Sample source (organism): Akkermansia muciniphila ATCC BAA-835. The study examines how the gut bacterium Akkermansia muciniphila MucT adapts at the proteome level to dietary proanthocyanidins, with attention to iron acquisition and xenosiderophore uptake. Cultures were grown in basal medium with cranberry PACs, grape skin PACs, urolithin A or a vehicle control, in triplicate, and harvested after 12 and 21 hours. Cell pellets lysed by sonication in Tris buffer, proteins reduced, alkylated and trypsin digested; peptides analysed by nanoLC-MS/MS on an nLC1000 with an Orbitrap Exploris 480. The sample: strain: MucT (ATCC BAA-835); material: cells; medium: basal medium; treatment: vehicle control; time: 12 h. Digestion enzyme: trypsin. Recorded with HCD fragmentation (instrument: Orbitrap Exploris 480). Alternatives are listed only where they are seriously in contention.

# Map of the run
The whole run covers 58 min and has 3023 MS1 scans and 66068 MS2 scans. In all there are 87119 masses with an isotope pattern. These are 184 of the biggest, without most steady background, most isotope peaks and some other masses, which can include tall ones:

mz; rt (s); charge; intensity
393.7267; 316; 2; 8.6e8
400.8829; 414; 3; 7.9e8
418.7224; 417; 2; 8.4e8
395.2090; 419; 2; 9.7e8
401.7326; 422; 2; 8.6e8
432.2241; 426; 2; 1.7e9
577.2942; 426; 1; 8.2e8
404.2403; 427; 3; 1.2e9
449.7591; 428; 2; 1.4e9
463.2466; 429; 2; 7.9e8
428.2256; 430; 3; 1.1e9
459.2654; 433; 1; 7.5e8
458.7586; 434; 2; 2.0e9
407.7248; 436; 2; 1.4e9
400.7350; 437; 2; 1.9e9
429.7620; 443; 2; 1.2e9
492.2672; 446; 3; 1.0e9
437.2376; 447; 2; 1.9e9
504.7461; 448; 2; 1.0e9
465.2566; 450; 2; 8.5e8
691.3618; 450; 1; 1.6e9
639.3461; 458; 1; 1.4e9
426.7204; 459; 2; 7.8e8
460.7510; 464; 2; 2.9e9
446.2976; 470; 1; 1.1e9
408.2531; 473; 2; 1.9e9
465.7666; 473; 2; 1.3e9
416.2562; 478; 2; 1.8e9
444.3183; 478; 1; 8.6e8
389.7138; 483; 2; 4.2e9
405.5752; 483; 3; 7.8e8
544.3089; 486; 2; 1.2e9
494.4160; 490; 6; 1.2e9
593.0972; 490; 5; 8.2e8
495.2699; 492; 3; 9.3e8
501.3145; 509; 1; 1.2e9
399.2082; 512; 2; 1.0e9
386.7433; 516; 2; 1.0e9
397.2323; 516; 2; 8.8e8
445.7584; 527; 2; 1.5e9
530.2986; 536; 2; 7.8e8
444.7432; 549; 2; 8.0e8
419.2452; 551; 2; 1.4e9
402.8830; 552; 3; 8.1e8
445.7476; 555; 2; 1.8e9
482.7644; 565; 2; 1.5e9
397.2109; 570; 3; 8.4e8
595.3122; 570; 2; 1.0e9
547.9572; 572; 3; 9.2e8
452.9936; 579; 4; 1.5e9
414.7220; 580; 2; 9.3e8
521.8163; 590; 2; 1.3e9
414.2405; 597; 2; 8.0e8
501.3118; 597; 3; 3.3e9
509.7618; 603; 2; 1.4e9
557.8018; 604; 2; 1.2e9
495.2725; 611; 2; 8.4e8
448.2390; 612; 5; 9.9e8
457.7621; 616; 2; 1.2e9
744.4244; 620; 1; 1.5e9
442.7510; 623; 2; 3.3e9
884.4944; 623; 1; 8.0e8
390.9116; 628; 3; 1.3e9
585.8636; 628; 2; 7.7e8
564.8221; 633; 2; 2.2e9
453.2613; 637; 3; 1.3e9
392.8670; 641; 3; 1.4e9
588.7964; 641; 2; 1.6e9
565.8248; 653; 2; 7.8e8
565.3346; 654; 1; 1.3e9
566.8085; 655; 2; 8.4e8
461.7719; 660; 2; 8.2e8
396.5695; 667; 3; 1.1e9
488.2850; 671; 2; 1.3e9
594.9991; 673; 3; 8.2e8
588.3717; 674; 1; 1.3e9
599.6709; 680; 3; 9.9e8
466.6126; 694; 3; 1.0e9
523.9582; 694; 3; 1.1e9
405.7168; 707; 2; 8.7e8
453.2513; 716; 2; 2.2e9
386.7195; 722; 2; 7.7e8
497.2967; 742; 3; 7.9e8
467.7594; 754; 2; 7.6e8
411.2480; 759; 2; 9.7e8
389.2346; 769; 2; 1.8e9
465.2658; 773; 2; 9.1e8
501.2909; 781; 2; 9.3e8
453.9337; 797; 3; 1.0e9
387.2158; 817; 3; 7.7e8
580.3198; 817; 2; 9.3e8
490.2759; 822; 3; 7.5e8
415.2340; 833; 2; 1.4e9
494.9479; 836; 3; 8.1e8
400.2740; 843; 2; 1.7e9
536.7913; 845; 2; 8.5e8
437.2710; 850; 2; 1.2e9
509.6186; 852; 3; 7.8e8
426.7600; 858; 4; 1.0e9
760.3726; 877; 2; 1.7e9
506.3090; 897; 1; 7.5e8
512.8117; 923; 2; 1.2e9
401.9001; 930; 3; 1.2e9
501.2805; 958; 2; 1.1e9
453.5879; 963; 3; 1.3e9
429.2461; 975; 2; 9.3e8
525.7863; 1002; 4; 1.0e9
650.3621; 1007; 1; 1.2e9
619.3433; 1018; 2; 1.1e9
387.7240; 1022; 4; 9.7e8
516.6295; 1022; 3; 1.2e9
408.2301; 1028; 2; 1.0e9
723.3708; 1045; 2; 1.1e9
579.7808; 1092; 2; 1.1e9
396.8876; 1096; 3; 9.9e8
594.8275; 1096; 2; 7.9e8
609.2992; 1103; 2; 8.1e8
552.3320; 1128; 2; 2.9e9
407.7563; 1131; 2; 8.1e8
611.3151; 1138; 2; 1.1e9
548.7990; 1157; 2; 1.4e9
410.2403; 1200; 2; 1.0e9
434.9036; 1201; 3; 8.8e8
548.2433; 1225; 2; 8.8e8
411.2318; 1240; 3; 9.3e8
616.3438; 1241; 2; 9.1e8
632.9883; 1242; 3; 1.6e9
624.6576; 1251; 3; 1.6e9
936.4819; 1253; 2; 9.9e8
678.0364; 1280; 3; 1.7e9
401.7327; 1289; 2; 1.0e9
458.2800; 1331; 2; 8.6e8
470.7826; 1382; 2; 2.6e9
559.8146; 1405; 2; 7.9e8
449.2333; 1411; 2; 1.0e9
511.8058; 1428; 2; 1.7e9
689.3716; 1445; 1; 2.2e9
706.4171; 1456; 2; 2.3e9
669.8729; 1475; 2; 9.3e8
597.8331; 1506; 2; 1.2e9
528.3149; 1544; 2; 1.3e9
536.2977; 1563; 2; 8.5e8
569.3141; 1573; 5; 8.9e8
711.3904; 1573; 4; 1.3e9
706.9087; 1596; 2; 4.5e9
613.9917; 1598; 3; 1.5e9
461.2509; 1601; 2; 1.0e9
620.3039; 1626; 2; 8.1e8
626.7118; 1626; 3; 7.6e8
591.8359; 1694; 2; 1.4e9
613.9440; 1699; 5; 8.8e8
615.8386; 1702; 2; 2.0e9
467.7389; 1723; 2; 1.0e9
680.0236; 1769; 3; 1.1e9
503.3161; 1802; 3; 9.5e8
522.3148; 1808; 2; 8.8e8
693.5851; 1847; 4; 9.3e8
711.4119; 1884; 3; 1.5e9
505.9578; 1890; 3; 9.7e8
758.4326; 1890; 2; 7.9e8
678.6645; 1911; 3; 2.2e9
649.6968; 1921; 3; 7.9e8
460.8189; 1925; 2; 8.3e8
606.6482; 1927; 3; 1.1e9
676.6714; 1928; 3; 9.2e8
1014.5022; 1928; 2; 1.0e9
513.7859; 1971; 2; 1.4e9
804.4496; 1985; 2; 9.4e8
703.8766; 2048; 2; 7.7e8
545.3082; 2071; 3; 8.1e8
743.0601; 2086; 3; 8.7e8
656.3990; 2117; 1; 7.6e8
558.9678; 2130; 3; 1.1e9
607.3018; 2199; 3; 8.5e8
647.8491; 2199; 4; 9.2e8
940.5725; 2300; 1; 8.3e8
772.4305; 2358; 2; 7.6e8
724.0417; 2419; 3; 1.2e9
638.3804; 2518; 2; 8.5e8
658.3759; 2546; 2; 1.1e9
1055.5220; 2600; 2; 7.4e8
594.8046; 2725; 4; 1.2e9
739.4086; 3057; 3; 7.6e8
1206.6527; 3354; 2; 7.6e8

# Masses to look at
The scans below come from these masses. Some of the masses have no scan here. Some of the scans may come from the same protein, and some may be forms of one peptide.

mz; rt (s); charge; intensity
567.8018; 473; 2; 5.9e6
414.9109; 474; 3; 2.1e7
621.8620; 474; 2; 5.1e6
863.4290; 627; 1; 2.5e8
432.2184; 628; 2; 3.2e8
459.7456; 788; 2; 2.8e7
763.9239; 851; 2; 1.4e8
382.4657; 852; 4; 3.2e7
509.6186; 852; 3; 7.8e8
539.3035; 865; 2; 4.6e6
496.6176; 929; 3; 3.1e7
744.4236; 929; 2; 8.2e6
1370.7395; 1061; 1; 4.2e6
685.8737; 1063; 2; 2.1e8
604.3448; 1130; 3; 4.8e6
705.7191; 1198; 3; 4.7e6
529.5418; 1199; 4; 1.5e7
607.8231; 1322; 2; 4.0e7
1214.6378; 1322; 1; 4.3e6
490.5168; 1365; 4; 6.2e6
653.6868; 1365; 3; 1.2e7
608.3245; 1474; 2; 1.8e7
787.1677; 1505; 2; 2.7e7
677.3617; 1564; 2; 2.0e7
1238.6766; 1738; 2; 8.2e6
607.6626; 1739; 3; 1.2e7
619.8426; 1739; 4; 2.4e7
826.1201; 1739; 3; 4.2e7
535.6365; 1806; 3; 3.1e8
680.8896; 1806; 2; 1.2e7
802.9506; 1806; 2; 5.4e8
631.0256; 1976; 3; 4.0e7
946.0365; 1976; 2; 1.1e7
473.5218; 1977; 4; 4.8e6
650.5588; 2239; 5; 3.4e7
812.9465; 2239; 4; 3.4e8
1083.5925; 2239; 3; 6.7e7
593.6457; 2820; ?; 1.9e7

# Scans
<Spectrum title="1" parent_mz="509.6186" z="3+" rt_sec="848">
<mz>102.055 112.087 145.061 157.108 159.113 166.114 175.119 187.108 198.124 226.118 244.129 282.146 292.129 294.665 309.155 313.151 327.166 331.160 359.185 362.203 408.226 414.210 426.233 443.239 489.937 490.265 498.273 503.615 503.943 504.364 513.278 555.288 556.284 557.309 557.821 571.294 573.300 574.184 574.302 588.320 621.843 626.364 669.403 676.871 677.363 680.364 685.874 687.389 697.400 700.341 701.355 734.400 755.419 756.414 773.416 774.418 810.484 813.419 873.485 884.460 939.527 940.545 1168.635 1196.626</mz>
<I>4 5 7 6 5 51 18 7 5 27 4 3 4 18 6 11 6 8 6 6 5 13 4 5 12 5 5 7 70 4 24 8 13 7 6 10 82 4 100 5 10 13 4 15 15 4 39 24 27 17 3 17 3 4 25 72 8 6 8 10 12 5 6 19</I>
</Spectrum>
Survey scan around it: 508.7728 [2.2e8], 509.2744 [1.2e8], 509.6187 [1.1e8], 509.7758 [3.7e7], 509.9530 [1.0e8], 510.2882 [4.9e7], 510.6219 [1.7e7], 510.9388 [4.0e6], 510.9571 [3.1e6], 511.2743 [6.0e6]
Peak identities:
y1 +R 175.119
y2++ +R 166.114
y4 +QE 588.320
y4++ 294.665
y5++ +E 359.185
y10++ 621.843
y11++ +Q 685.874
b3 +RQE 414.210
b4 +V 513.278
b5 +I 626.364
b6 +A 697.400
b7 +L 810.484
b8 +E 939.527
b10 +QE 1196.626
b11++ +R 676.871
y1-H2O 157.108
y3-NH3 443.239
y4-NH3 571.294
y5-NH3 700.341
y6-NH3 813.419
y7-NH3 884.460
y11-NH3++ 677.363
a6 669.403
a10 1168.635
precursor-H2O+++ 503.615
precursor-NH3+++ 503.943
imm E 102.055
imm R-NH3 112.087
Peptide: RQEVIALEQERR
Confidence: near certain, 99%
Likely also present: GSVSLPNGTGK (2+), giving b2 145.061, b3 244.129, b4 331.160, y4 362.203, y6 573.300, y8 773.416

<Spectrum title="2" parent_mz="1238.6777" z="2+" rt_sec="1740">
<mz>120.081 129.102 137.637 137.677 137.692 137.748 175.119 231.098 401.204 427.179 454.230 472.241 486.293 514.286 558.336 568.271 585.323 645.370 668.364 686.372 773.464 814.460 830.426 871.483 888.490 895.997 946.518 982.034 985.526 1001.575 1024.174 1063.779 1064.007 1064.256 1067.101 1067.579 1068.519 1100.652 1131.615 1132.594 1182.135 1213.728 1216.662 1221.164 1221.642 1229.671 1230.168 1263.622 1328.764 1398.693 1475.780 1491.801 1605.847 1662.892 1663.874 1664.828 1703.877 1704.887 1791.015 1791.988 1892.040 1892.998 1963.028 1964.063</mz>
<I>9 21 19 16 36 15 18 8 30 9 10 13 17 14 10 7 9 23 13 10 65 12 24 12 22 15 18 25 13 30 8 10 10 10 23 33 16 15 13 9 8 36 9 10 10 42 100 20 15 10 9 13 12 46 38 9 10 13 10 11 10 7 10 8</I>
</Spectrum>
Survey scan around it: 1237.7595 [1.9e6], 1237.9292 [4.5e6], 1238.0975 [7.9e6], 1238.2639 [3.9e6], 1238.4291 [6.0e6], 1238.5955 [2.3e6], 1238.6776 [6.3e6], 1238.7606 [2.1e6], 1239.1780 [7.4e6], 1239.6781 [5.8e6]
Peak identities:
y1 +R 175.119
y5 558.336
y6 +S 645.370
y7 +K 773.464
y8 +D 888.490
y9 +L 1001.575
y10 +V 1100.652
y11 +L 1213.728
y12 +D 1328.764
y13 +Y 1491.801
y14 +N 1605.847
y15 +G 1662.892
y16++ +K 895.997
y17 +T 1892.040
y17++ 946.518
y18 +A 1963.028
y18++ 982.034
y20++ +GI 1067.101
y21++ +E 1131.615
y22++ +T 1182.135
b4 401.204
b5 +I 514.286
b6 +A 585.323
b7 +T 686.372
b8 +K 814.460
b9 +G 871.483
b10 +N 985.526
b12 +YD 1263.622
b14 +LV 1475.780
b16 +LD 1703.877
b7-H2O 668.364
a5 486.293
precursor-H2O++ 1229.671
precursor-NH3++ 1230.168
int(TE) 231.098
b16 isotope 1704.887
Peptide: ITEGIATKGNYDLVLDKSAQALR
Confidence: near certain, 99%

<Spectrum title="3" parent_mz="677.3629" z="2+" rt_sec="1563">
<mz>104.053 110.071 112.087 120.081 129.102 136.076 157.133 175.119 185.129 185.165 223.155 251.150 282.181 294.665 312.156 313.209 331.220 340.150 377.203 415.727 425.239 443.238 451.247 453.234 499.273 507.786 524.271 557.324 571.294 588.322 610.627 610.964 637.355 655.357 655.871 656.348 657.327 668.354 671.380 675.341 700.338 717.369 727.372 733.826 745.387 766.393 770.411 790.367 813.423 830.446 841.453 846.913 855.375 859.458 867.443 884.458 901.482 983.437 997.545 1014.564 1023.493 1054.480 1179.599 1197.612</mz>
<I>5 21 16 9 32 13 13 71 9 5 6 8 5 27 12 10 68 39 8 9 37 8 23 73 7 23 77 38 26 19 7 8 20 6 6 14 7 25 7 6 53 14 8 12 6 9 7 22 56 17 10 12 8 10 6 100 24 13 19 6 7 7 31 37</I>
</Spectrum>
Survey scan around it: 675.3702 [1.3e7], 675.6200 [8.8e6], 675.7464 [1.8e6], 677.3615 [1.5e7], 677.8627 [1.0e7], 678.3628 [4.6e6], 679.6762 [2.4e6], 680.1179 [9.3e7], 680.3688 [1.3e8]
Relative to scan 1, this peptide measures about 173.12 Da lighter. The peaks in common include that scan's y1 and y4. Moved by the same mass: scan 1's b4 to 340.150 (b3 here), b5 to 453.234 (b4 here), b6 to 524.271 (b5 here), b7 to 637.355 (b6 here), b8 to 766.393 (b7 here).
Peak identities:
y1 +R 175.119
y2 +R 331.220
y4 +QE 588.322
y5 +E 717.369
y6 +L 830.446
y6++ 415.727
y7 +A 901.482
y7++ 451.247
y8 +I 1014.564
y8++ 507.786
y9++ +V 557.324
b3 +[Gln->pyro-Glu]-QEV 340.150
b4 +I 453.234
b5 +A 524.271
b6 +L 637.355
b7 +E 766.393
b9 +QE 1023.493
b10 +R 1179.599
y2-H2O 313.209
y3-NH3 443.238
y4-NH3 571.294
y5-NH3 700.338
y6-NH3 813.423
y7-NH3 884.458
y8-NH3 997.545
y8-NH3++ 499.273
a3 312.156
a4 425.239
precursor-H2O++ 668.354
int(IA-CO) 157.133
int(IA) 185.129
imm R-NH3 112.087
Peptide: [Gln->pyro-Glu]-QEVIALEQERR
Confidence: near certain, 99%

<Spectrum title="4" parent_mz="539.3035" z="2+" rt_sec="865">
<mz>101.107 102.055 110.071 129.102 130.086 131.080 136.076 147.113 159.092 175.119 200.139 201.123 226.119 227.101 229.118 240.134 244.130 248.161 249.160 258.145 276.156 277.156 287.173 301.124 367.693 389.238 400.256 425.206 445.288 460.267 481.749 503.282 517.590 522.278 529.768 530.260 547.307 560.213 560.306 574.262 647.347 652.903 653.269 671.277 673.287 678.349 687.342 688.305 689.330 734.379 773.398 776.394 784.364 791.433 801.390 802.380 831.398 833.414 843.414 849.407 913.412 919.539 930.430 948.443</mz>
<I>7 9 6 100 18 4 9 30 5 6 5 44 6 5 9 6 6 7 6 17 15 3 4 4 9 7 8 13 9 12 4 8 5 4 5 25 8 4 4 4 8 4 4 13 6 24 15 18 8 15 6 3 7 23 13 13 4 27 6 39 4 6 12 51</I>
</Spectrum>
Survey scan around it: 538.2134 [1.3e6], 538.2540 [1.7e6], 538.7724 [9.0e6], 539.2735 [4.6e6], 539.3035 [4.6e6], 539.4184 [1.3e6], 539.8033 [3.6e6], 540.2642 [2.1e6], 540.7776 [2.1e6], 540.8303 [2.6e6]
Peak identities:
y1 +K 147.113
y2 +T 248.161
y5 +GEI 547.307
y6 +M 678.349
y7 +I 791.433
y8++ +K 460.267
b3 +SAK 287.173
b4 +I 400.256
y1-H2O 129.102
y1-NH3 130.086
a2 131.080
imm K 101.107
imm E 102.055
Peptide: SAKIMGEITK
Confidence: near certain, 99%
Likely also present: KDGSWNIEK (2+), giving b2 244.130, y2 276.156, y3 389.238, y4 503.282, b5 574.262, b6 688.305, y6 776.394, b7 801.390, y7 833.414, b8 930.430, y8 948.443

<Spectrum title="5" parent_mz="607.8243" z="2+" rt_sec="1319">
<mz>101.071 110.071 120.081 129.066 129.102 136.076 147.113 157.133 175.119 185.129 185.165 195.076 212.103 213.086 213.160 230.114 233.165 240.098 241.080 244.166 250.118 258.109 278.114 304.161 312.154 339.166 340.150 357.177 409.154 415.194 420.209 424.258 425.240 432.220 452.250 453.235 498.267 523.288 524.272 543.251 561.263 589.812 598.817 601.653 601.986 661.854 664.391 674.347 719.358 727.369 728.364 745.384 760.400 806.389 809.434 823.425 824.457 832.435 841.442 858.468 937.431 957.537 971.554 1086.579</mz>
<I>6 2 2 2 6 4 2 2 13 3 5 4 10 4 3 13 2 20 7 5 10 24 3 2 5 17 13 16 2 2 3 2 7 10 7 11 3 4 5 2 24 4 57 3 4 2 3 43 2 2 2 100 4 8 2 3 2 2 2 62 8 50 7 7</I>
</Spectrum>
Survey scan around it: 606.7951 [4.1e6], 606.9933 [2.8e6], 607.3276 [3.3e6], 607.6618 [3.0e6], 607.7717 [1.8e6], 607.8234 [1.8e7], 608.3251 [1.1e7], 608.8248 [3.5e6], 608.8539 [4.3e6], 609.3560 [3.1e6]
Peak identities:
y1 +R 175.119
y2 +E 304.161
y3 +Q 432.220
y4 +E 561.263
y5 +L 674.347
y6 +A 745.384
y7 +I 858.468
y8 +V 957.537
y9 +E 1086.579
b2 +QE 258.109
b3 +V 357.177
y3-NH3 415.194
y4-H2O 543.251
y6-H2O 727.369
y6-NH3 728.364
y7-NH3 841.442
b2-H2O 240.098
b2-NH3 241.080
b3-H2O 339.166
b3-NH3 340.150
b4-H2O 452.250
b4-NH3 453.235
b5-H2O 523.288
b5-NH3 524.272
a1 101.071
a2 230.114
precursor-H2O++ 598.817
int(IA-CO) 157.133
int(IA) 185.129
int(VI-CO) 185.165
int(VI) 213.160
Peptide: QEVIALEQER
Confidence: near certain, 99%
Likely also present: NYMSLADGSEK (2+), giving y1 147.113, b2 278.114, b3 409.154, y4 420.209, y7 719.358, y8 806.389, y9 937.431

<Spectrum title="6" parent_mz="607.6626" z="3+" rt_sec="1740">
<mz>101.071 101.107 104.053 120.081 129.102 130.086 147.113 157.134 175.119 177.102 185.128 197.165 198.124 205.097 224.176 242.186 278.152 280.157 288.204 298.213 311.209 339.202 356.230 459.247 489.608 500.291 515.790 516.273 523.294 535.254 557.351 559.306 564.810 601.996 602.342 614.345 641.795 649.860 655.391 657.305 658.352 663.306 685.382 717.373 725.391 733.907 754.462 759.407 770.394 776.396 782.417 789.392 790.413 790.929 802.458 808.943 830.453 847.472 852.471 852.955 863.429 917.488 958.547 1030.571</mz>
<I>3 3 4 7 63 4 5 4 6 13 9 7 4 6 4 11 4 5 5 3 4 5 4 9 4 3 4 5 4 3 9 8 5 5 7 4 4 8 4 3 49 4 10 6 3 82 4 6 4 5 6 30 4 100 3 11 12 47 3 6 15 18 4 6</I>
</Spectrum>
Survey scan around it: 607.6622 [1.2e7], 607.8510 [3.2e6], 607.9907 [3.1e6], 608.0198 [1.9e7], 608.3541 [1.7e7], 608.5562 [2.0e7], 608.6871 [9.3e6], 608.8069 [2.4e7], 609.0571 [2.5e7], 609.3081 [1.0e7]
Peak identities:
y1 +K 147.113
y2 +M 278.152
y4 +EQ 535.254
y6 +LQ 776.396
y7 +S 863.429
y12++ 759.407
y13++ +V 808.943
b2 +GF 205.097
b6 717.373
b7 +L 830.453
b8 +K 958.547
b9++ +S 523.294
y1-H2O 129.102
y1-NH3 130.086
a2 177.102
a7 802.458
imm Q 101.071
imm K 101.107
imm M 104.053
imm F 120.081
Peptide: GFVERQLKSLQEQMK
Confidence: near certain, 99%

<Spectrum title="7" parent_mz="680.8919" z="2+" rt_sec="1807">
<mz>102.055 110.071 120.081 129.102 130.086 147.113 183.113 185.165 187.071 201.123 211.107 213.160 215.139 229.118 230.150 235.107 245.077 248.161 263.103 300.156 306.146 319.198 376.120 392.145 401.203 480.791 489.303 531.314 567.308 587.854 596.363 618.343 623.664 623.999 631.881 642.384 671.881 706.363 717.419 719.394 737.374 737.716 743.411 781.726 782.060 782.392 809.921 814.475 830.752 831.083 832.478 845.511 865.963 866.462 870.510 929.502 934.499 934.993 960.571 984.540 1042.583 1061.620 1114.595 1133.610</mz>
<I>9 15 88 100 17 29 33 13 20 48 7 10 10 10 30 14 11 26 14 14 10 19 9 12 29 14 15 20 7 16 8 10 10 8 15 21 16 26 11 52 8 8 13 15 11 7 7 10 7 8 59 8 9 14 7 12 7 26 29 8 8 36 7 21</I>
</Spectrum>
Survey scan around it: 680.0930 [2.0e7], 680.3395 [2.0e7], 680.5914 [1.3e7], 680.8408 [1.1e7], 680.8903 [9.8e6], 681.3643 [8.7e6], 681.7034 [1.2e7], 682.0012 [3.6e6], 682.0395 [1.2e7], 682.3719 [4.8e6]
Peak identities:
y1 +K 147.113
y2 +T 248.161
y3 +A 319.198
y5 +GI 489.303
y6 +E 618.343
y7 +T 719.394
y8 +I 832.478
y9 +K 960.571
y9++ 480.791
y10 +T 1061.620
y10++ 531.314
y11++ +I 587.854
b2 +GE 187.071
b3 +I 300.156
b4 +T 401.203
b6 +KI 642.384
b9 +TEG 929.502
b10 +I 1042.583
y1-H2O 129.102
y1-NH3 130.086
y2-H2O 230.150
y8-H2O 814.475
precursor-H2O++ 671.881
int(IT) 215.139
imm E 102.055
Peptide: GEITKITEGIATK
Confidence: near certain, 99%

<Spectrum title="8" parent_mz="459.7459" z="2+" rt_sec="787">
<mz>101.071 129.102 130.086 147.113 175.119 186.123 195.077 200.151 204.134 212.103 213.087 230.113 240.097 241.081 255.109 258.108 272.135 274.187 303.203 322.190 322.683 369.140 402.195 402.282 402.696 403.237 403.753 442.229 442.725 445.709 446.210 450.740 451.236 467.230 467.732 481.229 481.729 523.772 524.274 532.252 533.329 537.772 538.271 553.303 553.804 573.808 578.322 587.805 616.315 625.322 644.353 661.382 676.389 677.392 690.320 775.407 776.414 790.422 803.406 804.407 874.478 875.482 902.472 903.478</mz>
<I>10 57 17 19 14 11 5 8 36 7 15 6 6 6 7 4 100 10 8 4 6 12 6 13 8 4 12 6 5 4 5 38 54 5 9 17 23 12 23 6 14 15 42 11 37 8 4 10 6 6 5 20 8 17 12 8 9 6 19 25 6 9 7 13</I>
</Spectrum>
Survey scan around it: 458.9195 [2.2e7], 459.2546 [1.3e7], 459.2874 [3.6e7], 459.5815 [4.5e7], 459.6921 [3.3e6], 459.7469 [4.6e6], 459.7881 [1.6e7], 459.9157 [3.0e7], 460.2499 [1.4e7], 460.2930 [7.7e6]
Peak identities:
y1 +R 175.119
y2 +V 274.187
y3 +K 402.282
y5 +QM 661.382
y6 +E 790.422
b2 +QE 258.108
y5-NH3 644.353
y5-NH3++ 322.683
b2-H2O 240.097
b2-NH3 241.081
b3-NH3 369.140
a1 101.071
a2 230.113
precursor-H2O++ 450.740
precursor-NH3++ 451.236
Peptide: QEQMKVR
Confidence: very likely, 90%

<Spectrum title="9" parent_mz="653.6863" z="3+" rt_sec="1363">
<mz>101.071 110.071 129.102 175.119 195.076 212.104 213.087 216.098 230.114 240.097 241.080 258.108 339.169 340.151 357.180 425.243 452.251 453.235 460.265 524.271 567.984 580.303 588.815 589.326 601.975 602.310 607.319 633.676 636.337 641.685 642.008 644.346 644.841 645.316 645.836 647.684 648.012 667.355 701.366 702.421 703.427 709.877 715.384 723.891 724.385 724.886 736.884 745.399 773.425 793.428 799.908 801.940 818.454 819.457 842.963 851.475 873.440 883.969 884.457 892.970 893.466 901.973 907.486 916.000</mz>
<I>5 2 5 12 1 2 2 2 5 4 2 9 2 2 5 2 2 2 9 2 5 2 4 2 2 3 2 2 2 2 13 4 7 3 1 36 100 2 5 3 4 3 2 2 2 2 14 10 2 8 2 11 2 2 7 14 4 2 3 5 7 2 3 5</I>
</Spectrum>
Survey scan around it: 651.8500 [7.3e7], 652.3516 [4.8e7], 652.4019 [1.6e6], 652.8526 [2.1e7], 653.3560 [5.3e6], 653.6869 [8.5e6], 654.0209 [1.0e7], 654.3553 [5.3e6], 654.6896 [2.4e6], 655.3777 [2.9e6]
Against scan 5, the neutral mass is about 744.40 Da heavier. Shared peaks include that scan's b2, b3 and y1.
Peak identities:
y1 +R 175.119
y5 607.319
y7++ +RR 460.265
y9++ +QE 588.815
y11++ +LE 709.877
y12++ +A 745.399
y13++ +I 801.940
y14++ +V 851.475
y14+++ 567.984
y15++ +E 916.000
b2 +QE 258.108
b3 +V 357.180
b15++ 892.970
y9-NH3++ 580.303
y11-NH3++ 701.366
y12-NH3++ 736.884
y13-NH3++ 793.428
y14-NH3++ 842.963
y15-NH3++ 907.486
b2-H2O 240.097
b2-NH3 241.080
b3-H2O 339.169
b3-NH3 340.151
b4-H2O 452.251
b4-NH3 453.235
b5-NH3 524.271
b8-H2O 893.466
b15-H2O++ 883.969
b15-NH3++ 884.457
a1 101.071
a2 230.114
precursor-H2O+++ 647.684
precursor-NH3+++ 648.012
Peptide: QEVIALEQERRGFVER
Confidence: near certain, 99%

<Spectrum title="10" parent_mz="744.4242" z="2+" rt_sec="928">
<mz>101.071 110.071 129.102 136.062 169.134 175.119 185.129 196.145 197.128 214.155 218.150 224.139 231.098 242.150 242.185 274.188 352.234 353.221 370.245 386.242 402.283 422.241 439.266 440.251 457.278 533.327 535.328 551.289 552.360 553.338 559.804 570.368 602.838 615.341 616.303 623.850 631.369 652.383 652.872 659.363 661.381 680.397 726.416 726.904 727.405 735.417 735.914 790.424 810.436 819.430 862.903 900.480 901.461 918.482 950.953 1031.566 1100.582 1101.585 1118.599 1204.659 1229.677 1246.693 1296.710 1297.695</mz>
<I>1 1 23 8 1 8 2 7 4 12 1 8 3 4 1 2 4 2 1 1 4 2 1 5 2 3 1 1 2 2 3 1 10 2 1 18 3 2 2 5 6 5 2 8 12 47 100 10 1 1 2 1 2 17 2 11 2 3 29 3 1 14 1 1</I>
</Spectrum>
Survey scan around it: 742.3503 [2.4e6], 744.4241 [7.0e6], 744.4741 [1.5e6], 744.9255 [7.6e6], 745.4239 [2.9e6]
Relative to scan 8, this peptide measures about 569.36 Da heavier. The peaks in common include scan 8's y1, y2, y3, y5 and y6.
Peak identities:
y1 +R 175.119
y2 +V 274.188
y3 +K 402.283
y4 +M 533.327
y5 +Q 661.381
y6 +E 790.424
y7 +Q 918.482
y8 +L 1031.566
y9 +S 1118.599
y9++ 559.804
y10 +K 1246.693
y10++ 623.850
y11++ +L 680.397
b2 +QL 242.150
b3 +K 370.245
b4 +S 457.278
y7-H2O 900.480
y7-NH3 901.461
y9-H2O 1100.582
y9-NH3++ 551.289
y10-NH3 1229.677
y10-NH3++ 615.341
b2-H2O 224.139
b3-H2O 352.234
b3-NH3 353.221
b4-H2O 439.266
b4-NH3 440.251
b5-NH3 553.338
b7-NH3 810.436
b11-NH3 1296.710
a1 101.071
a2 214.155
precursor-H2O++ 735.417
precursor-NH3++ 735.914
int(LK) 242.185
Peptide: QLKSLQEQMKVR
Confidence: near certain, 99%

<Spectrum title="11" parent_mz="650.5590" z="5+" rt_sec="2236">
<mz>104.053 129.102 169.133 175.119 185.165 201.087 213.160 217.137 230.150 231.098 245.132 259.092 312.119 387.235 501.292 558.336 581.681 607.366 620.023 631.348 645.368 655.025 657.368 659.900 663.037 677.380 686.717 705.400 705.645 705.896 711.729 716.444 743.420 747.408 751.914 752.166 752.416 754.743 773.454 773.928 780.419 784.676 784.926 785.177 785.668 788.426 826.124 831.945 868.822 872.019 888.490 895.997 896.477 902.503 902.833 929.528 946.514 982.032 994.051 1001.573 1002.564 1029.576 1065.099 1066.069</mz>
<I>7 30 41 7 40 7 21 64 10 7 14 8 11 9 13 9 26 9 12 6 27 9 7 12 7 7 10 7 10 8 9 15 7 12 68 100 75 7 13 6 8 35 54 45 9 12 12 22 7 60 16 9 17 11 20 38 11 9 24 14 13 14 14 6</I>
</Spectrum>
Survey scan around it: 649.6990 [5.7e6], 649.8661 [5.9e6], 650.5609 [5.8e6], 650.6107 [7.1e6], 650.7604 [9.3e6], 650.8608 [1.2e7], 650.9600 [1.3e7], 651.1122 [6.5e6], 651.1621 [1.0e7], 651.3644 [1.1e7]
Compared with scan 2, the neutral mass is about 772.42 Da heavier. The peaks in common include scan 2's y1, y5, y6, y8, y9, y16++, y17++ and y18++.
Peak identities:
y1 +R 175.119
y5 558.336
y6 +S 645.368
y7++ +K 387.235
y8 +D 888.490
y9 +L 1001.573
y9++ 501.292
y11++ +LV 607.366
y15++ 831.945
y16++ +K 895.997
y17++ +T 946.514
y17+++ 631.348
y18++ +A 982.032
y18+++ 655.025
y20+++ +GI 711.729
y21+++ +E 754.743
y22+++ +T 788.426
y23+++ +I 826.124
y24+++ +K 868.822
y25+++ +T 902.503
b2 +IM 245.132
y19-H2O++ 1029.576
b20-H2O++ 1066.069
a2 217.137
imm M 104.053
y25+++ isotope 902.833
Peptide: IMGEITKITEGIATKGNYDLVLDKSAQALR
Confidence: near certain, 99%

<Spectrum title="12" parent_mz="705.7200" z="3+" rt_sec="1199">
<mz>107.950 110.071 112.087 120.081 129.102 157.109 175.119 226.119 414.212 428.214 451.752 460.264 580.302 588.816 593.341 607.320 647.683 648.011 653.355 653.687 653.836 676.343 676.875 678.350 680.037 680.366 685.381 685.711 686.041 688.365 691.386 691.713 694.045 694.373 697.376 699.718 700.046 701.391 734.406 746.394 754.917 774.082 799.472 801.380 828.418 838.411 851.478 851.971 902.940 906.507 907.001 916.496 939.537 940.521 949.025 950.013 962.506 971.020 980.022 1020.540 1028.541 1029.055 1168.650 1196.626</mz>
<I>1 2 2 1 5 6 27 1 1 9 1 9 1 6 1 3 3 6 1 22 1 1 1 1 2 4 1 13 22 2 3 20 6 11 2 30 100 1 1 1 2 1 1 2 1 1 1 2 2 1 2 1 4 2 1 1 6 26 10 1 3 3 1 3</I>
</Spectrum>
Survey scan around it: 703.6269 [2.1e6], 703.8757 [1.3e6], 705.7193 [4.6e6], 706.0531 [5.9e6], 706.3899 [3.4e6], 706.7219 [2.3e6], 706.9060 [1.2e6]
Compared with scan 9, this peptide measures about 156.10 Da heavier. Recurring here: that scan's y1, y5, y7++, y9++ and y14++. Moved by the same mass, divided by the ion's charge: scan 9's b2 to 414.212 (b3 here), b15++ to 971.020 (b16++ here).
Peak identities:
y1 +R 175.119
y5 607.320
y7++ +RR 460.264
y9++ +QE 588.816
y14++ 851.478
y16++ +QE 980.022
y16+++ 653.687
b3 +RQE 414.212
b8 939.537
b10 +QE 1196.626
b11++ +R 676.875
b12++ +R 754.917
b15++ +GFV 906.507
b16++ +E 971.020
y1-H2O 157.109
y6-NH3 746.394
y7-NH3++ 451.752
y9-NH3++ 580.302
y15-H2O++ 907.001
b6-NH3 680.366
b16-NH3++ 962.506
precursor-H2O+++ 699.718
precursor-NH3+++ 700.046
imm R-NH3 112.087
imm F 120.081
Peptide: RQEVIALEQERRGFVER
Confidence: near certain, 99%

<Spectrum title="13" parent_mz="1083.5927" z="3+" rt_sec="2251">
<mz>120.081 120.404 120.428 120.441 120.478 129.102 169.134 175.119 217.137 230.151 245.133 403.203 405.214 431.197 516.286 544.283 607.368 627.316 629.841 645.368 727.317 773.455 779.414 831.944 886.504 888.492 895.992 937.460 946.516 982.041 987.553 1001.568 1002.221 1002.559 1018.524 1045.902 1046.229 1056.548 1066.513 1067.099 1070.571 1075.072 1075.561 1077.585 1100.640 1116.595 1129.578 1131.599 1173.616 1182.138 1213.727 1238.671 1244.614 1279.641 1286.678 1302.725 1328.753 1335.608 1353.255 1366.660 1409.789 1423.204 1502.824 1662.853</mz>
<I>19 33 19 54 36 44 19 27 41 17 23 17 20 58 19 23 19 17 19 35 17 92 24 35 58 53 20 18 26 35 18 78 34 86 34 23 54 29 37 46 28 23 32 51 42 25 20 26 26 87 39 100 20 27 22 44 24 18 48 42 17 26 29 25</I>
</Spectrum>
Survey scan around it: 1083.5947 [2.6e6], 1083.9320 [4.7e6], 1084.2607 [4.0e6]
The same neutral mass as scan 11, at another charge and at about the same time. Recurring here: scan 11's y6, y8, y9, y11++, y15++, y16++, y17++ and y18++.
Peak identities:
y1 +R 175.119
y6 645.368
y7 +K 773.455
y8 +D 888.492
y9 +L 1001.568
y10 +V 1100.640
y11 +L 1213.727
y11++ 607.368
y12 +D 1328.753
y15++ +GNY 831.944
y16++ +K 895.992
y17++ +T 946.516
y18++ +A 982.041
y20++ +GI 1067.099
y21++ +E 1131.599
y22++ +T 1182.138
y25++ +TKI 1353.255
y26++ +I 1409.789
y28++ +GE 1502.824
y28+++ 1002.221
y29+++ +M 1045.902
b2 +IM 245.133
b4 +GE 431.197
b5 +I 544.283
b8 +TKI 886.504
b9 +T 987.553
b10 +E 1116.595
b11 +G 1173.616
b19++ 1018.524
b20++ +L 1075.072
b23++ +VLD 1238.671
b6-H2O 627.316
a2 217.137
a4 403.203
a5 516.286
precursor-H2O+++ 1077.585
int(TK) 230.151
y28+++ isotope 1002.559
y29+++ isotope 1046.229
Peptide: IMGEITKITEGIATKGNYDLVLDKSAQALR
Confidence: near certain, 99%

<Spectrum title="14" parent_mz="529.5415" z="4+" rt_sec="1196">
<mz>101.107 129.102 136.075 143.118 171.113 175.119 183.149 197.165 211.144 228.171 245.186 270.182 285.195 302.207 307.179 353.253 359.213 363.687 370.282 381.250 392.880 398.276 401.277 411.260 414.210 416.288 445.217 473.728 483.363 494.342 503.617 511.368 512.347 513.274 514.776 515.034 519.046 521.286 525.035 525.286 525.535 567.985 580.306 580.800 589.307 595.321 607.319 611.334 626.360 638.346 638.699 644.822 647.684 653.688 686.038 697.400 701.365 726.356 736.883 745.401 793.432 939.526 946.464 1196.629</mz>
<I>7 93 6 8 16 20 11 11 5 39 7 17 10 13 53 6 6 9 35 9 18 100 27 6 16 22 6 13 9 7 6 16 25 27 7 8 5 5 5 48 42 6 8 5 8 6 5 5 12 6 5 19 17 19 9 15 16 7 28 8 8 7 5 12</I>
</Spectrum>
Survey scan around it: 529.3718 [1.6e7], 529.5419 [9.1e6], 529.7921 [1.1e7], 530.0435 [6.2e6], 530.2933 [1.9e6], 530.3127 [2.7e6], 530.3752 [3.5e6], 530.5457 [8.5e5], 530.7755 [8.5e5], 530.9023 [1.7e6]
The same neutral mass as scan 12, at another charge and at about the same time. The peaks in common include scan 12's b3, b8, b10, y1, y5 and y16+++.
Peak identities:
y1 +R 175.119
y5 607.319
y7+++ +RR 307.179
y9+++ +QE 392.880
y12++ +ALE 745.401
y14+++ +VI 567.985
y16+++ +QE 653.688
b3 +RQE 414.210
b4 +V 513.274
b5 +I 626.360
b6 +A 697.400
b8 +LE 939.526
b10 +QE 1196.629
b12+++ +RR 503.617
b16+++ 647.684
y5-H2O 589.307
y9-NH3++ 580.306
y10-NH3++ 644.822
y11-NH3++ 701.365
y12-NH3++ 736.883
y13-NH3++ 793.432
precursor-H2O++++ 525.035
precursor-NH3++++ 525.286
precursor-NH3++++ isotope 525.535
Peptide: RQEVIALEQERRGFVER
Confidence: near certain, 99%

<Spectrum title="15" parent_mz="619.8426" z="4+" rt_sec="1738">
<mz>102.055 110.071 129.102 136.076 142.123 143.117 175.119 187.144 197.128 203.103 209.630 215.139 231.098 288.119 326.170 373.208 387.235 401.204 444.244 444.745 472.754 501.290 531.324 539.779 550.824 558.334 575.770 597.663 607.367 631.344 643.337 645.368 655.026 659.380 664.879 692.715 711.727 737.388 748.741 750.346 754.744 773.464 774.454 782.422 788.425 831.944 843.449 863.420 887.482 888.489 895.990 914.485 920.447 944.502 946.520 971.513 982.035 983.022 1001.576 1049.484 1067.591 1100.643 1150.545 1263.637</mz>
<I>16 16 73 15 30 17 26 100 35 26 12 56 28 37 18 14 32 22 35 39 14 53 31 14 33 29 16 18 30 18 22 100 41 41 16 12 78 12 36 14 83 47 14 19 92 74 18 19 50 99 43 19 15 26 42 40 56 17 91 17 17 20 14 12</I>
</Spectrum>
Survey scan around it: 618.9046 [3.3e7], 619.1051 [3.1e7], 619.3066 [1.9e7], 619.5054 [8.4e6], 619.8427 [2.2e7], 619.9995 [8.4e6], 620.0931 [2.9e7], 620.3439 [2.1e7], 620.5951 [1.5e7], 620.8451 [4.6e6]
The same neutral mass as scan 2, in a different charge state and at about the same time. Recurring here: scan 2's y6, y7, y8, y9, y10, y16++, y17++ and y18++.
Peak identities:
y1 +R 175.119
y5 558.334
y6 +S 645.368
y7 +K 773.464
y7++ 387.235
y8 +D 888.489
y8++ 444.745
y9 +L 1001.576
y9++ 501.290
y10 +V 1100.643
y10++ 550.824
y11++ +L 607.367
y12++ +D 664.879
y15++ +GNY 831.944
y16++ +K 895.990
y16+++ 597.663
y17++ +T 946.520
y17+++ 631.344
y18++ +A 982.035
y18+++ 655.026
y19+++ +I 692.715
y20+++ +G 711.727
y21+++ +E 754.744
y22+++ +T 788.425
b2 +IT 215.139
b4 +EG 401.204
y16-NH3++ 887.482
b2-H2O 197.128
b3-H2O 326.170
b16-H2O++ 843.449
a2 187.144
a4 373.208
int(TE-CO) 203.103
int(TE) 231.098
int(TEG) 288.119
int(LDKS) 444.244
imm E 102.055
imm Y 136.076
Peptide: ITEGIATKGNYDLVLDKSAQALR
Confidence: near certain, 99%
Likely also present: GIRVNCISAGPMQTLAAR (3+), giving y5 531.324, b6 643.337, y6 659.380, b9 914.485, y9 944.502, b10 971.513

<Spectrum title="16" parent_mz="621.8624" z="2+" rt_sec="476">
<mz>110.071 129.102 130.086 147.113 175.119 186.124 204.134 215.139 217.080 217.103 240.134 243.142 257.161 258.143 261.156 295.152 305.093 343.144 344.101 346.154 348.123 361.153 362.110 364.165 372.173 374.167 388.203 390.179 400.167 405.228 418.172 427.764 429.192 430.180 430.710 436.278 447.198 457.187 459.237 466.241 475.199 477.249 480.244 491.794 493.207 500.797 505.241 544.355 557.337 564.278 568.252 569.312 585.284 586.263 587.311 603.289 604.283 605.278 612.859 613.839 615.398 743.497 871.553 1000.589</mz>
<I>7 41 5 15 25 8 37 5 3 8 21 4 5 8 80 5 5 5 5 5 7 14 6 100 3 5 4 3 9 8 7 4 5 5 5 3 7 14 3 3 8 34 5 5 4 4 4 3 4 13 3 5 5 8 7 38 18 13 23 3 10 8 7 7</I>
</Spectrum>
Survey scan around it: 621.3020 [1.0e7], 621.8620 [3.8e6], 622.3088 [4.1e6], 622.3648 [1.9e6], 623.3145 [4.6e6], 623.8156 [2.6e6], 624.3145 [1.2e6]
Peak identities:
y1 +R 175.119
y4 +QIK 544.355
y5 +A 615.398
y6 +K 743.497
y7 +Q 871.553
y7++ 436.278
y8 +E 1000.589
y8++ 500.797
y9++ +L 557.337
b3 +ELE 372.173
y7-NH3++ 427.764
y8-H2O++ 491.794
a2 215.139
precursor-H2O++ 612.859
Peptide: ELEQKAQIKR
Confidence: very likely, 90%

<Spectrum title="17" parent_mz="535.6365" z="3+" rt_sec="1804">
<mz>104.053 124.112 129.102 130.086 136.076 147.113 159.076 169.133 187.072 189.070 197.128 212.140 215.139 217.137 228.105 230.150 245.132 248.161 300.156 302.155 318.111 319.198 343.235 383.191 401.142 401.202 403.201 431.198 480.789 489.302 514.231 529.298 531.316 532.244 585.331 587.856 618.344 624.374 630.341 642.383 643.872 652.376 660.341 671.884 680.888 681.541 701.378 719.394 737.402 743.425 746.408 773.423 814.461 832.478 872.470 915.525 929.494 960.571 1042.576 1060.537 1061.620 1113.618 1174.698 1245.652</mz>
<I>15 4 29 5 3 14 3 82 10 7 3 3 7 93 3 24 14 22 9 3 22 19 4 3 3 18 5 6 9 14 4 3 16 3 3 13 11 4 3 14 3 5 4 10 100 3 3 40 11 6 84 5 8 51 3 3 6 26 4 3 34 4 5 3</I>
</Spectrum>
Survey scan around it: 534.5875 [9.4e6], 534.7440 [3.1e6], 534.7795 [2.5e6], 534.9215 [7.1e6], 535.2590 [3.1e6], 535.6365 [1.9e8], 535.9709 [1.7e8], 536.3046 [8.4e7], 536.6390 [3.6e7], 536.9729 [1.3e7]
Against scan 7, this peptide measures about 244.12 Da heavier. The two peak together, so the shorter may have broken off the longer in the ion source. The peaks in common include that scan's y6, y7, y8, y9, y9++, y10, y10++ and y11++. Shifted by that mass: scan 7's b2 to 431.198 (b4 here).
Peak identities:
y1 +K 147.113
y2 +T 248.161
y3 +A 319.198
y5 +GI 489.302
y6 +E 618.344
y7 +T 719.394
y8 +I 832.478
y9 +K 960.571
y9++ 480.789
y10 +T 1061.620
y10++ 531.316
y11 +I 1174.698
y11++ 587.856
y12++ +E 652.376
y13++ +G 680.888
y14++ +M 746.408
b2 +IM 245.132
b3 +G 302.155
b4 +E 431.198
b7 +ITK 773.423
y1-H2O 129.102
y1-NH3 130.086
y2-H2O 230.150
y7-H2O 701.378
y8-H2O 814.461
y13-H2O++ 671.884
y14-H2O++ 737.402
a2 217.137
a4 403.201
int(GE-CO) 159.076
int(GE) 187.072
int(MG) 189.070
int(IT-H2O) 197.128
int(IT) 215.139
int(GEI) 300.156
int(MGE) 318.111
int(ITK) 343.235
int(GEIT) 401.202
imm M 104.053
Peptide: IMGEITKITEGIATK
Confidence: near certain, 99%

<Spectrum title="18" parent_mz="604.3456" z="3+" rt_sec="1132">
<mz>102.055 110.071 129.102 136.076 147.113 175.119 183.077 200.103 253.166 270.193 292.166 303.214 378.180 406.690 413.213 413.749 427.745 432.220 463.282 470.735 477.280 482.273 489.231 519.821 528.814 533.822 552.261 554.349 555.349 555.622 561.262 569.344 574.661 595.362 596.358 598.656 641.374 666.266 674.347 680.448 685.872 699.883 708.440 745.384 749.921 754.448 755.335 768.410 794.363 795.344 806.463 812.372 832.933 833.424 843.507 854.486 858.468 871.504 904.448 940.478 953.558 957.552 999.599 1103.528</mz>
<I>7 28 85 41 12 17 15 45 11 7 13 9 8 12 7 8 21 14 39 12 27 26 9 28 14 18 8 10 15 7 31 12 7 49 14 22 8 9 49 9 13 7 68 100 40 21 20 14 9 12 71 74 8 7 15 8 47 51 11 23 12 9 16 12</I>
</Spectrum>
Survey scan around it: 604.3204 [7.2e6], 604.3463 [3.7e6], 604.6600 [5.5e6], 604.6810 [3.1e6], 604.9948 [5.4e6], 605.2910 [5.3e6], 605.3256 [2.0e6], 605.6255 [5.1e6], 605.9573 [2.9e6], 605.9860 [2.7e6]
Compared with scan 5, this peptide measures about 596.38 Da heavier. The peaks in common include scan 5's y1, y3, y4, y5, y6 and y7. Moved by the same mass: that scan's b2 to 854.486 (b7 here), b3 to 953.558 (b8 here).
Peak identities:
y1 +R 175.119
y3 +QE 432.220
y4 +E 561.262
y5 +L 674.347
y6 +A 745.384
y7 +I 858.468
y11++ 685.872
y12++ +K 749.921
y13++ +I 806.463
b2 +AQ 200.103
b7 854.486
b7++ 427.745
b8 +V 953.558
b8++ 477.280
b9++ +I 533.822
b10++ +A 569.344
b2-NH3 183.077
imm E 102.055
Peptide: AQIKRQEVIALEQER
Confidence: near certain, 99%
Likely also present: LRPDLIYKGPMNHEK (3+), giving y1 147.113, b2 270.193, y3 413.213, b4 482.273, b6 708.440, y7 812.372, b7 871.504, b8 999.599, y9 1103.528

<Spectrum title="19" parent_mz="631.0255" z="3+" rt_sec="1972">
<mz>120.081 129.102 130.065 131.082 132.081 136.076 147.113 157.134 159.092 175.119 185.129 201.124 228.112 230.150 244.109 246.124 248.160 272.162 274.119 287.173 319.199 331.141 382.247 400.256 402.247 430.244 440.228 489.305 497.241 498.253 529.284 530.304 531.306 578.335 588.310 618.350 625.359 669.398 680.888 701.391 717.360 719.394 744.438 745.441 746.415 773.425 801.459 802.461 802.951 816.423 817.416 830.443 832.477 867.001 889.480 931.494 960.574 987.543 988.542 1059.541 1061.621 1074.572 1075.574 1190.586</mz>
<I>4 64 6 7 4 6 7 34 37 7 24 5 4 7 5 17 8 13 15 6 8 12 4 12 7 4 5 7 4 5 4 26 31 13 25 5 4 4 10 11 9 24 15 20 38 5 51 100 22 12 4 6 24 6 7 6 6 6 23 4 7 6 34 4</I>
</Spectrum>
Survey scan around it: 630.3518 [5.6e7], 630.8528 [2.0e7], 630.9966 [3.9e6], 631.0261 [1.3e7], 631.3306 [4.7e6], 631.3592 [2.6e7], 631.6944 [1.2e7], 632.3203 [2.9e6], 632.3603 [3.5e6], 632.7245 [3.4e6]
Compared with scan 17, this peptide measures about 286.17 Da heavier. The peaks in common include scan 17's y5, y6, y7, y8, y9, y10, y13++ and y14++. Shifted by that mass: that scan's b2 to 531.306 (b5 here), b3 to 588.310 (b6 here), b4 to 717.360 (b7 here).
Peak identities:
y1 +K 147.113
y2 +T 248.160
y3 +A 319.199
y5 +GI 489.305
y6 +E 618.350
y7 +T 719.394
y8 +I 832.477
y9 +K 960.574
y10 +T 1061.621
y13++ +GEI 680.888
y14++ +M 746.415
y15++ +I 802.951
y16++ +K 867.001
b3 +SAK 287.173
b4 +I 400.256
b5 +M 531.306
b6 +G 588.310
b7 +E 717.360
b8 +I 830.443
b9 +T 931.494
b10++ +K 530.304
y1-H2O 129.102
y2-H2O 230.150
y7-H2O 701.391
b4-H2O 382.247
b11-NH3++ 578.335
a2 131.082
precursor-NH3+++ 625.359
Peptide: SAKIMGEITKITEGIATK
Confidence: near certain, 99%
Likely also present: ALSWGITGANLR (2+), giving y1 175.119, b2 185.129, b3 272.162, y3 402.247, y7 744.438, y8 801.459, y9 987.543, y10 1074.572

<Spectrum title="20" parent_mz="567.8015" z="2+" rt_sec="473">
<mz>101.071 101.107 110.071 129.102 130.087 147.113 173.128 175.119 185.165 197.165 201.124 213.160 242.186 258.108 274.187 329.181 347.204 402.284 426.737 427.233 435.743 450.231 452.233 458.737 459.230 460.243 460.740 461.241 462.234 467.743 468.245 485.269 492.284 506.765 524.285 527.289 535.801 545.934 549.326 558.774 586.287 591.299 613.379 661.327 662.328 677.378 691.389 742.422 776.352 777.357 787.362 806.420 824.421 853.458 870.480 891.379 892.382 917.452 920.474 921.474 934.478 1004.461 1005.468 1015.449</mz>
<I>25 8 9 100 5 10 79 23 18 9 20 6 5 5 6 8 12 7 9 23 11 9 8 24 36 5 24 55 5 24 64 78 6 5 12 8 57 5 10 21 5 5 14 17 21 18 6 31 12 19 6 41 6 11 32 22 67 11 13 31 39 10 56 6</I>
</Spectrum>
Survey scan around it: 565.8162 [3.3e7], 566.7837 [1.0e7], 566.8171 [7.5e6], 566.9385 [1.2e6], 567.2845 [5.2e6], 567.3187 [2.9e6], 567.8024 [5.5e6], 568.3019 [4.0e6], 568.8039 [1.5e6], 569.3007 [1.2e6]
Compared with scan 8, this peptide measures about 216.11 Da heavier. The peaks in common include that scan's y1, y2 and y3.
Peak identities:
y1 +R 175.119
y2 +V 274.187
y3 +K 402.284
y5 +QM[Oxidation] 677.378
y6 +E 806.420
y7 +Q 934.478
y7++ 467.743
y8++ +L 524.285
b2 +SL 201.124
b3 +Q 329.181
b5 +EQ 586.287
y5-CH4SO 613.379
y6-CH4SO 742.422
y7-CH4SO 870.480
y7-NH3 917.452
y7-CH4SO++ 435.743
y7-H2O++ 458.737
y7-NH3++ 459.230
y8-CH4SO++ 492.284
a2 173.128
precursor-CH4SO++ 535.801
imm Q 101.071
imm K 101.107
Peptide: SLQEQM[Oxidation]KVR
Confidence: near certain, 99%
Likely also present: KLDDAQDATR (2+), giving b2 242.186, y3 347.204, y4 462.234, y6 661.327, y7 776.352, y8 891.379, y9 1004.461

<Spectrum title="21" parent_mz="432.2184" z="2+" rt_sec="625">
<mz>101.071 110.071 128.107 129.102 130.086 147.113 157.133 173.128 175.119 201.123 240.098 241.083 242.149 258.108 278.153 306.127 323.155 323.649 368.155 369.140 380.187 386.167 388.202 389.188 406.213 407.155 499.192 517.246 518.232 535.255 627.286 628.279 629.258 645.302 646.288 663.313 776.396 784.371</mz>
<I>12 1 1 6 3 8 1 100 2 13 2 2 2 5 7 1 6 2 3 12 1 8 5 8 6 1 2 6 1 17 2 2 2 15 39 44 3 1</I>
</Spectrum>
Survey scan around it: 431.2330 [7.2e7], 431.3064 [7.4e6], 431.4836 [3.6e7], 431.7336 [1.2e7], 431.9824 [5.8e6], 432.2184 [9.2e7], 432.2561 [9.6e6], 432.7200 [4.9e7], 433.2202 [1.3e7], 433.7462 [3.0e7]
Against scan 6, the neutral mass is about 957.54 Da lighter. The peaks in common include scan 6's y1, y2, y4 and y6.
Peak identities:
y1 +K 147.113
y2 +M 278.153
y3 +Q 406.213
y4 +E 535.255
y5 +Q 663.313
y6 +L 776.396
b2 +SL 201.123
y1-H2O 129.102
y1-NH3 130.086
y3-H2O 388.202
y3-NH3 389.188
y4-H2O 517.246
y4-NH3 518.232
y5-H2O 645.302
y5-NH3 646.288
y5-H2O++ 323.155
y5-NH3++ 323.649
y6-NH3++ 380.187
a2 173.128
int(QE-H2O) 240.098
int(LQ) 242.149
int(QE) 258.108
int(QEQ-H2O) 368.155
int(QEQ) 386.167
imm Q 101.071
Peptide: SLQEQMK
Confidence: near certain, 99%

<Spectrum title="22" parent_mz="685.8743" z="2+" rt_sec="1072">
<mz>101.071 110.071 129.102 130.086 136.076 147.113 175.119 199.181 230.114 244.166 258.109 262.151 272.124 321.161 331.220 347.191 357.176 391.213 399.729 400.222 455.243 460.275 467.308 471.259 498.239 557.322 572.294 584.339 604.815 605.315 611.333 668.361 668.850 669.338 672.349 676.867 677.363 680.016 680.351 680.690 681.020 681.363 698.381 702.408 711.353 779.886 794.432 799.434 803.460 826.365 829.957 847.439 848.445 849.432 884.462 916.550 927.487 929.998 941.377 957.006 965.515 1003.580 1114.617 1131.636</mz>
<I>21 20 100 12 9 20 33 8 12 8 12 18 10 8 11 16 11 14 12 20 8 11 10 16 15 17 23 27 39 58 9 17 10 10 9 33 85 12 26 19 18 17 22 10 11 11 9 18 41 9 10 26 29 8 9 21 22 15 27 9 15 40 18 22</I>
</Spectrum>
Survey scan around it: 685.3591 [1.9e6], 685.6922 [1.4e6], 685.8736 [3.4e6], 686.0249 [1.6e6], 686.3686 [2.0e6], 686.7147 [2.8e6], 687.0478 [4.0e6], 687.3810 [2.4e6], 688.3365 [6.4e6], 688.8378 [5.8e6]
Relative to scan 3, the neutral mass is about 17.02 Da heavier. The peaks in common include that scan's y1, y2 and y9++. Shifted by that mass: scan 3's b3 to 357.176.
Peak identities:
y1 +R 175.119
y2 +R 331.220
y9++ 557.322
b2 +QE 258.109
b3 +V 357.176
y7-NH3 884.462
a1 101.071
a2 230.114
precursor-H2O++ 676.867
precursor-NH3++ 677.363
Peptide: QEVIALEQERR
Confidence: very likely, 90%
Likely also present: KAAEALNTQQSLTNKLAEK (3+), giving y1 147.113, y3 347.191, y4 460.275, b5 471.259, b6 584.339, b7 698.381, b8 799.434, y7 803.460, y8 916.550, b9 927.487, y9 1003.580, y10 1131.636

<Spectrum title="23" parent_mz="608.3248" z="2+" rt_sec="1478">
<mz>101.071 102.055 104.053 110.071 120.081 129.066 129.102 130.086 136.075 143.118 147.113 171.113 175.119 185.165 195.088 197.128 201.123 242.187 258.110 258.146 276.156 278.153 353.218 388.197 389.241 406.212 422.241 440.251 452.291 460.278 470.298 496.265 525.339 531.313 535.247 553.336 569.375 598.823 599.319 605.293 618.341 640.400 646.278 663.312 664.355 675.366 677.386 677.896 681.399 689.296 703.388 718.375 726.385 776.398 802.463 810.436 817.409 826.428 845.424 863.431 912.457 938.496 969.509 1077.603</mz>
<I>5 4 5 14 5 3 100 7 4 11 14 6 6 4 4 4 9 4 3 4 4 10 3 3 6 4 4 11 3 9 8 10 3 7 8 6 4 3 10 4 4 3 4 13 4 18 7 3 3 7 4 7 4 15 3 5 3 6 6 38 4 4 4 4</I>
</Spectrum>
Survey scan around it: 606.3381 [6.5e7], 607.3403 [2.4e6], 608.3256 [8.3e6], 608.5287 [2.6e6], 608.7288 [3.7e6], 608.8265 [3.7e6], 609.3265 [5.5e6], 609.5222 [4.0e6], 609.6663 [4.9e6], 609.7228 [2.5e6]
Relative to scan 21, the neutral mass is about 352.21 Da heavier. Recurring here: scan 21's y1, y2, y3, y5 and y6. Moved by the same mass: that scan's b2 to 553.336 (b5 here).
Peak identities:
y1 +K 147.113
y2 +M 278.153
y3 +Q 406.212
y5 +QE 663.312
y6 +L 776.398
y7 +S 863.431
y8++ +K 496.265
b3 +[Gln->pyro-Glu]-QLK 353.218
b4 +S 440.251
b5 +L 553.336
b6 +Q 681.399
b7 +E 810.436
b8 +Q 938.496
y1-H2O 129.102
y1-NH3 130.086
y7-H2O 845.424
b4-H2O 422.241
a2 197.128
a5 525.339
precursor-H2O++ 599.319
imm Q 101.071
imm E 102.055
imm M 104.053
Peptide: [Gln->pyro-Glu]-QLKSLQEQMK
Confidence: near certain, 99%

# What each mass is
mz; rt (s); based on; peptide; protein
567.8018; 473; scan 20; SLQEQM[Oxidation]KVR; Outer membrane chaperone Skp (OmpH) (B2UND1)
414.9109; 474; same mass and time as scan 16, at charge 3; ELEQKAQIKR; Outer membrane chaperone Skp (OmpH) (B2UND1)
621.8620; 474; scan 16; ELEQKAQIKR; Outer membrane chaperone Skp (OmpH) (B2UND1)
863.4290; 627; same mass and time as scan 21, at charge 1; SLQEQMK; Outer membrane chaperone Skp (OmpH) (B2UND1)
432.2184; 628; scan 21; SLQEQMK; Outer membrane chaperone Skp (OmpH) (B2UND1)
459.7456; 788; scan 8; QEQMKVR; Outer membrane chaperone Skp (OmpH) (B2UND1)
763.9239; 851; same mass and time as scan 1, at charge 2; RQEVIALEQERR; Outer membrane chaperone Skp (OmpH) (B2UND1)
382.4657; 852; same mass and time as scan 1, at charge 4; RQEVIALEQERR; Outer membrane chaperone Skp (OmpH) (B2UND1)
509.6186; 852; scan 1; RQEVIALEQERR; Outer membrane chaperone Skp (OmpH) (B2UND1)
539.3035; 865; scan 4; SAKIMGEITK; Outer membrane chaperone Skp (OmpH) (B2UND1)
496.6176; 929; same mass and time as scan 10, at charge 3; QLKSLQEQMKVR; Outer membrane chaperone Skp (OmpH) (B2UND1)
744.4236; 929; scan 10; QLKSLQEQMKVR; Outer membrane chaperone Skp (OmpH) (B2UND1)
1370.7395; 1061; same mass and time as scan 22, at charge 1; QEVIALEQERR; Outer membrane chaperone Skp (OmpH) (B2UND1)
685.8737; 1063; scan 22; QEVIALEQERR; Outer membrane chaperone Skp (OmpH) (B2UND1)
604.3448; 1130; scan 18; AQIKRQEVIALEQER; Outer membrane chaperone Skp (OmpH) (B2UND1)
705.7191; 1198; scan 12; RQEVIALEQERRGFVER; Outer membrane chaperone Skp (OmpH) (B2UND1)
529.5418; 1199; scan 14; RQEVIALEQERRGFVER; Outer membrane chaperone Skp (OmpH) (B2UND1)
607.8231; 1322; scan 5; QEVIALEQER; Outer membrane chaperone Skp (OmpH) (B2UND1)
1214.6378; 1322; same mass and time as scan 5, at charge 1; QEVIALEQER; Outer membrane chaperone Skp (OmpH) (B2UND1)
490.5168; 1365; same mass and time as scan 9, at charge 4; QEVIALEQERRGFVER; Outer membrane chaperone Skp (OmpH) (B2UND1)
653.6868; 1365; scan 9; QEVIALEQERRGFVER; Outer membrane chaperone Skp (OmpH) (B2UND1)
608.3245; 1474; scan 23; [Gln->pyro-Glu]-QLKSLQEQMK; Outer membrane chaperone Skp (OmpH) (B2UND1)
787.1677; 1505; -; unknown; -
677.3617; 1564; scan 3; [Gln->pyro-Glu]-QEVIALEQERR; Outer membrane chaperone Skp (OmpH) (B2UND1)
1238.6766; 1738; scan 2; ITEGIATKGNYDLVLDKSAQALR; Outer membrane chaperone Skp (OmpH) (B2UND1)
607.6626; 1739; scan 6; GFVERQLKSLQEQMK; Outer membrane chaperone Skp (OmpH) (B2UND1)
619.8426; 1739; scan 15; ITEGIATKGNYDLVLDKSAQALR; Outer membrane chaperone Skp (OmpH) (B2UND1)
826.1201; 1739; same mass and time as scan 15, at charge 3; ITEGIATKGNYDLVLDKSAQALR; Outer membrane chaperone Skp (OmpH) (B2UND1)
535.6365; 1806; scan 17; IMGEITKITEGIATK; Outer membrane chaperone Skp (OmpH) (B2UND1)
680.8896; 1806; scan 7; GEITKITEGIATK; Outer membrane chaperone Skp (OmpH) (B2UND1)
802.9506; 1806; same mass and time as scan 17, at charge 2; IMGEITKITEGIATK; Outer membrane chaperone Skp (OmpH) (B2UND1)
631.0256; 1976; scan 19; SAKIMGEITKITEGIATK; Outer membrane chaperone Skp (OmpH) (B2UND1)
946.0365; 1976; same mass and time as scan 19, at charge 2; SAKIMGEITKITEGIATK; Outer membrane chaperone Skp (OmpH) (B2UND1)
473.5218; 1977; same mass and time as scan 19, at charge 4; SAKIMGEITKITEGIATK; Outer membrane chaperone Skp (OmpH) (B2UND1)
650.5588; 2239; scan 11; IMGEITKITEGIATKGNYDLVLDKSAQALR; Outer membrane chaperone Skp (OmpH) (B2UND1)
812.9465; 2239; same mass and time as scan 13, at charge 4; IMGEITKITEGIATKGNYDLVLDKSAQALR; Outer membrane chaperone Skp (OmpH) (B2UND1)
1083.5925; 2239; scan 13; IMGEITKITEGIATKGNYDLVLDKSAQALR; Outer membrane chaperone Skp (OmpH) (B2UND1)
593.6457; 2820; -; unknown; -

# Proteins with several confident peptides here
- Scans 1, 2, 3, 4, 5, 6, 7, 8, 9, 10, 11, 12, 13, 14, 15, 16, 17, 18, 19, 20, 21, 22 and 23: 19 peptides of Outer membrane chaperone Skp (OmpH) (Amuc_0405, B2UND1). These scans cover residues 92-162 of its 211 residues.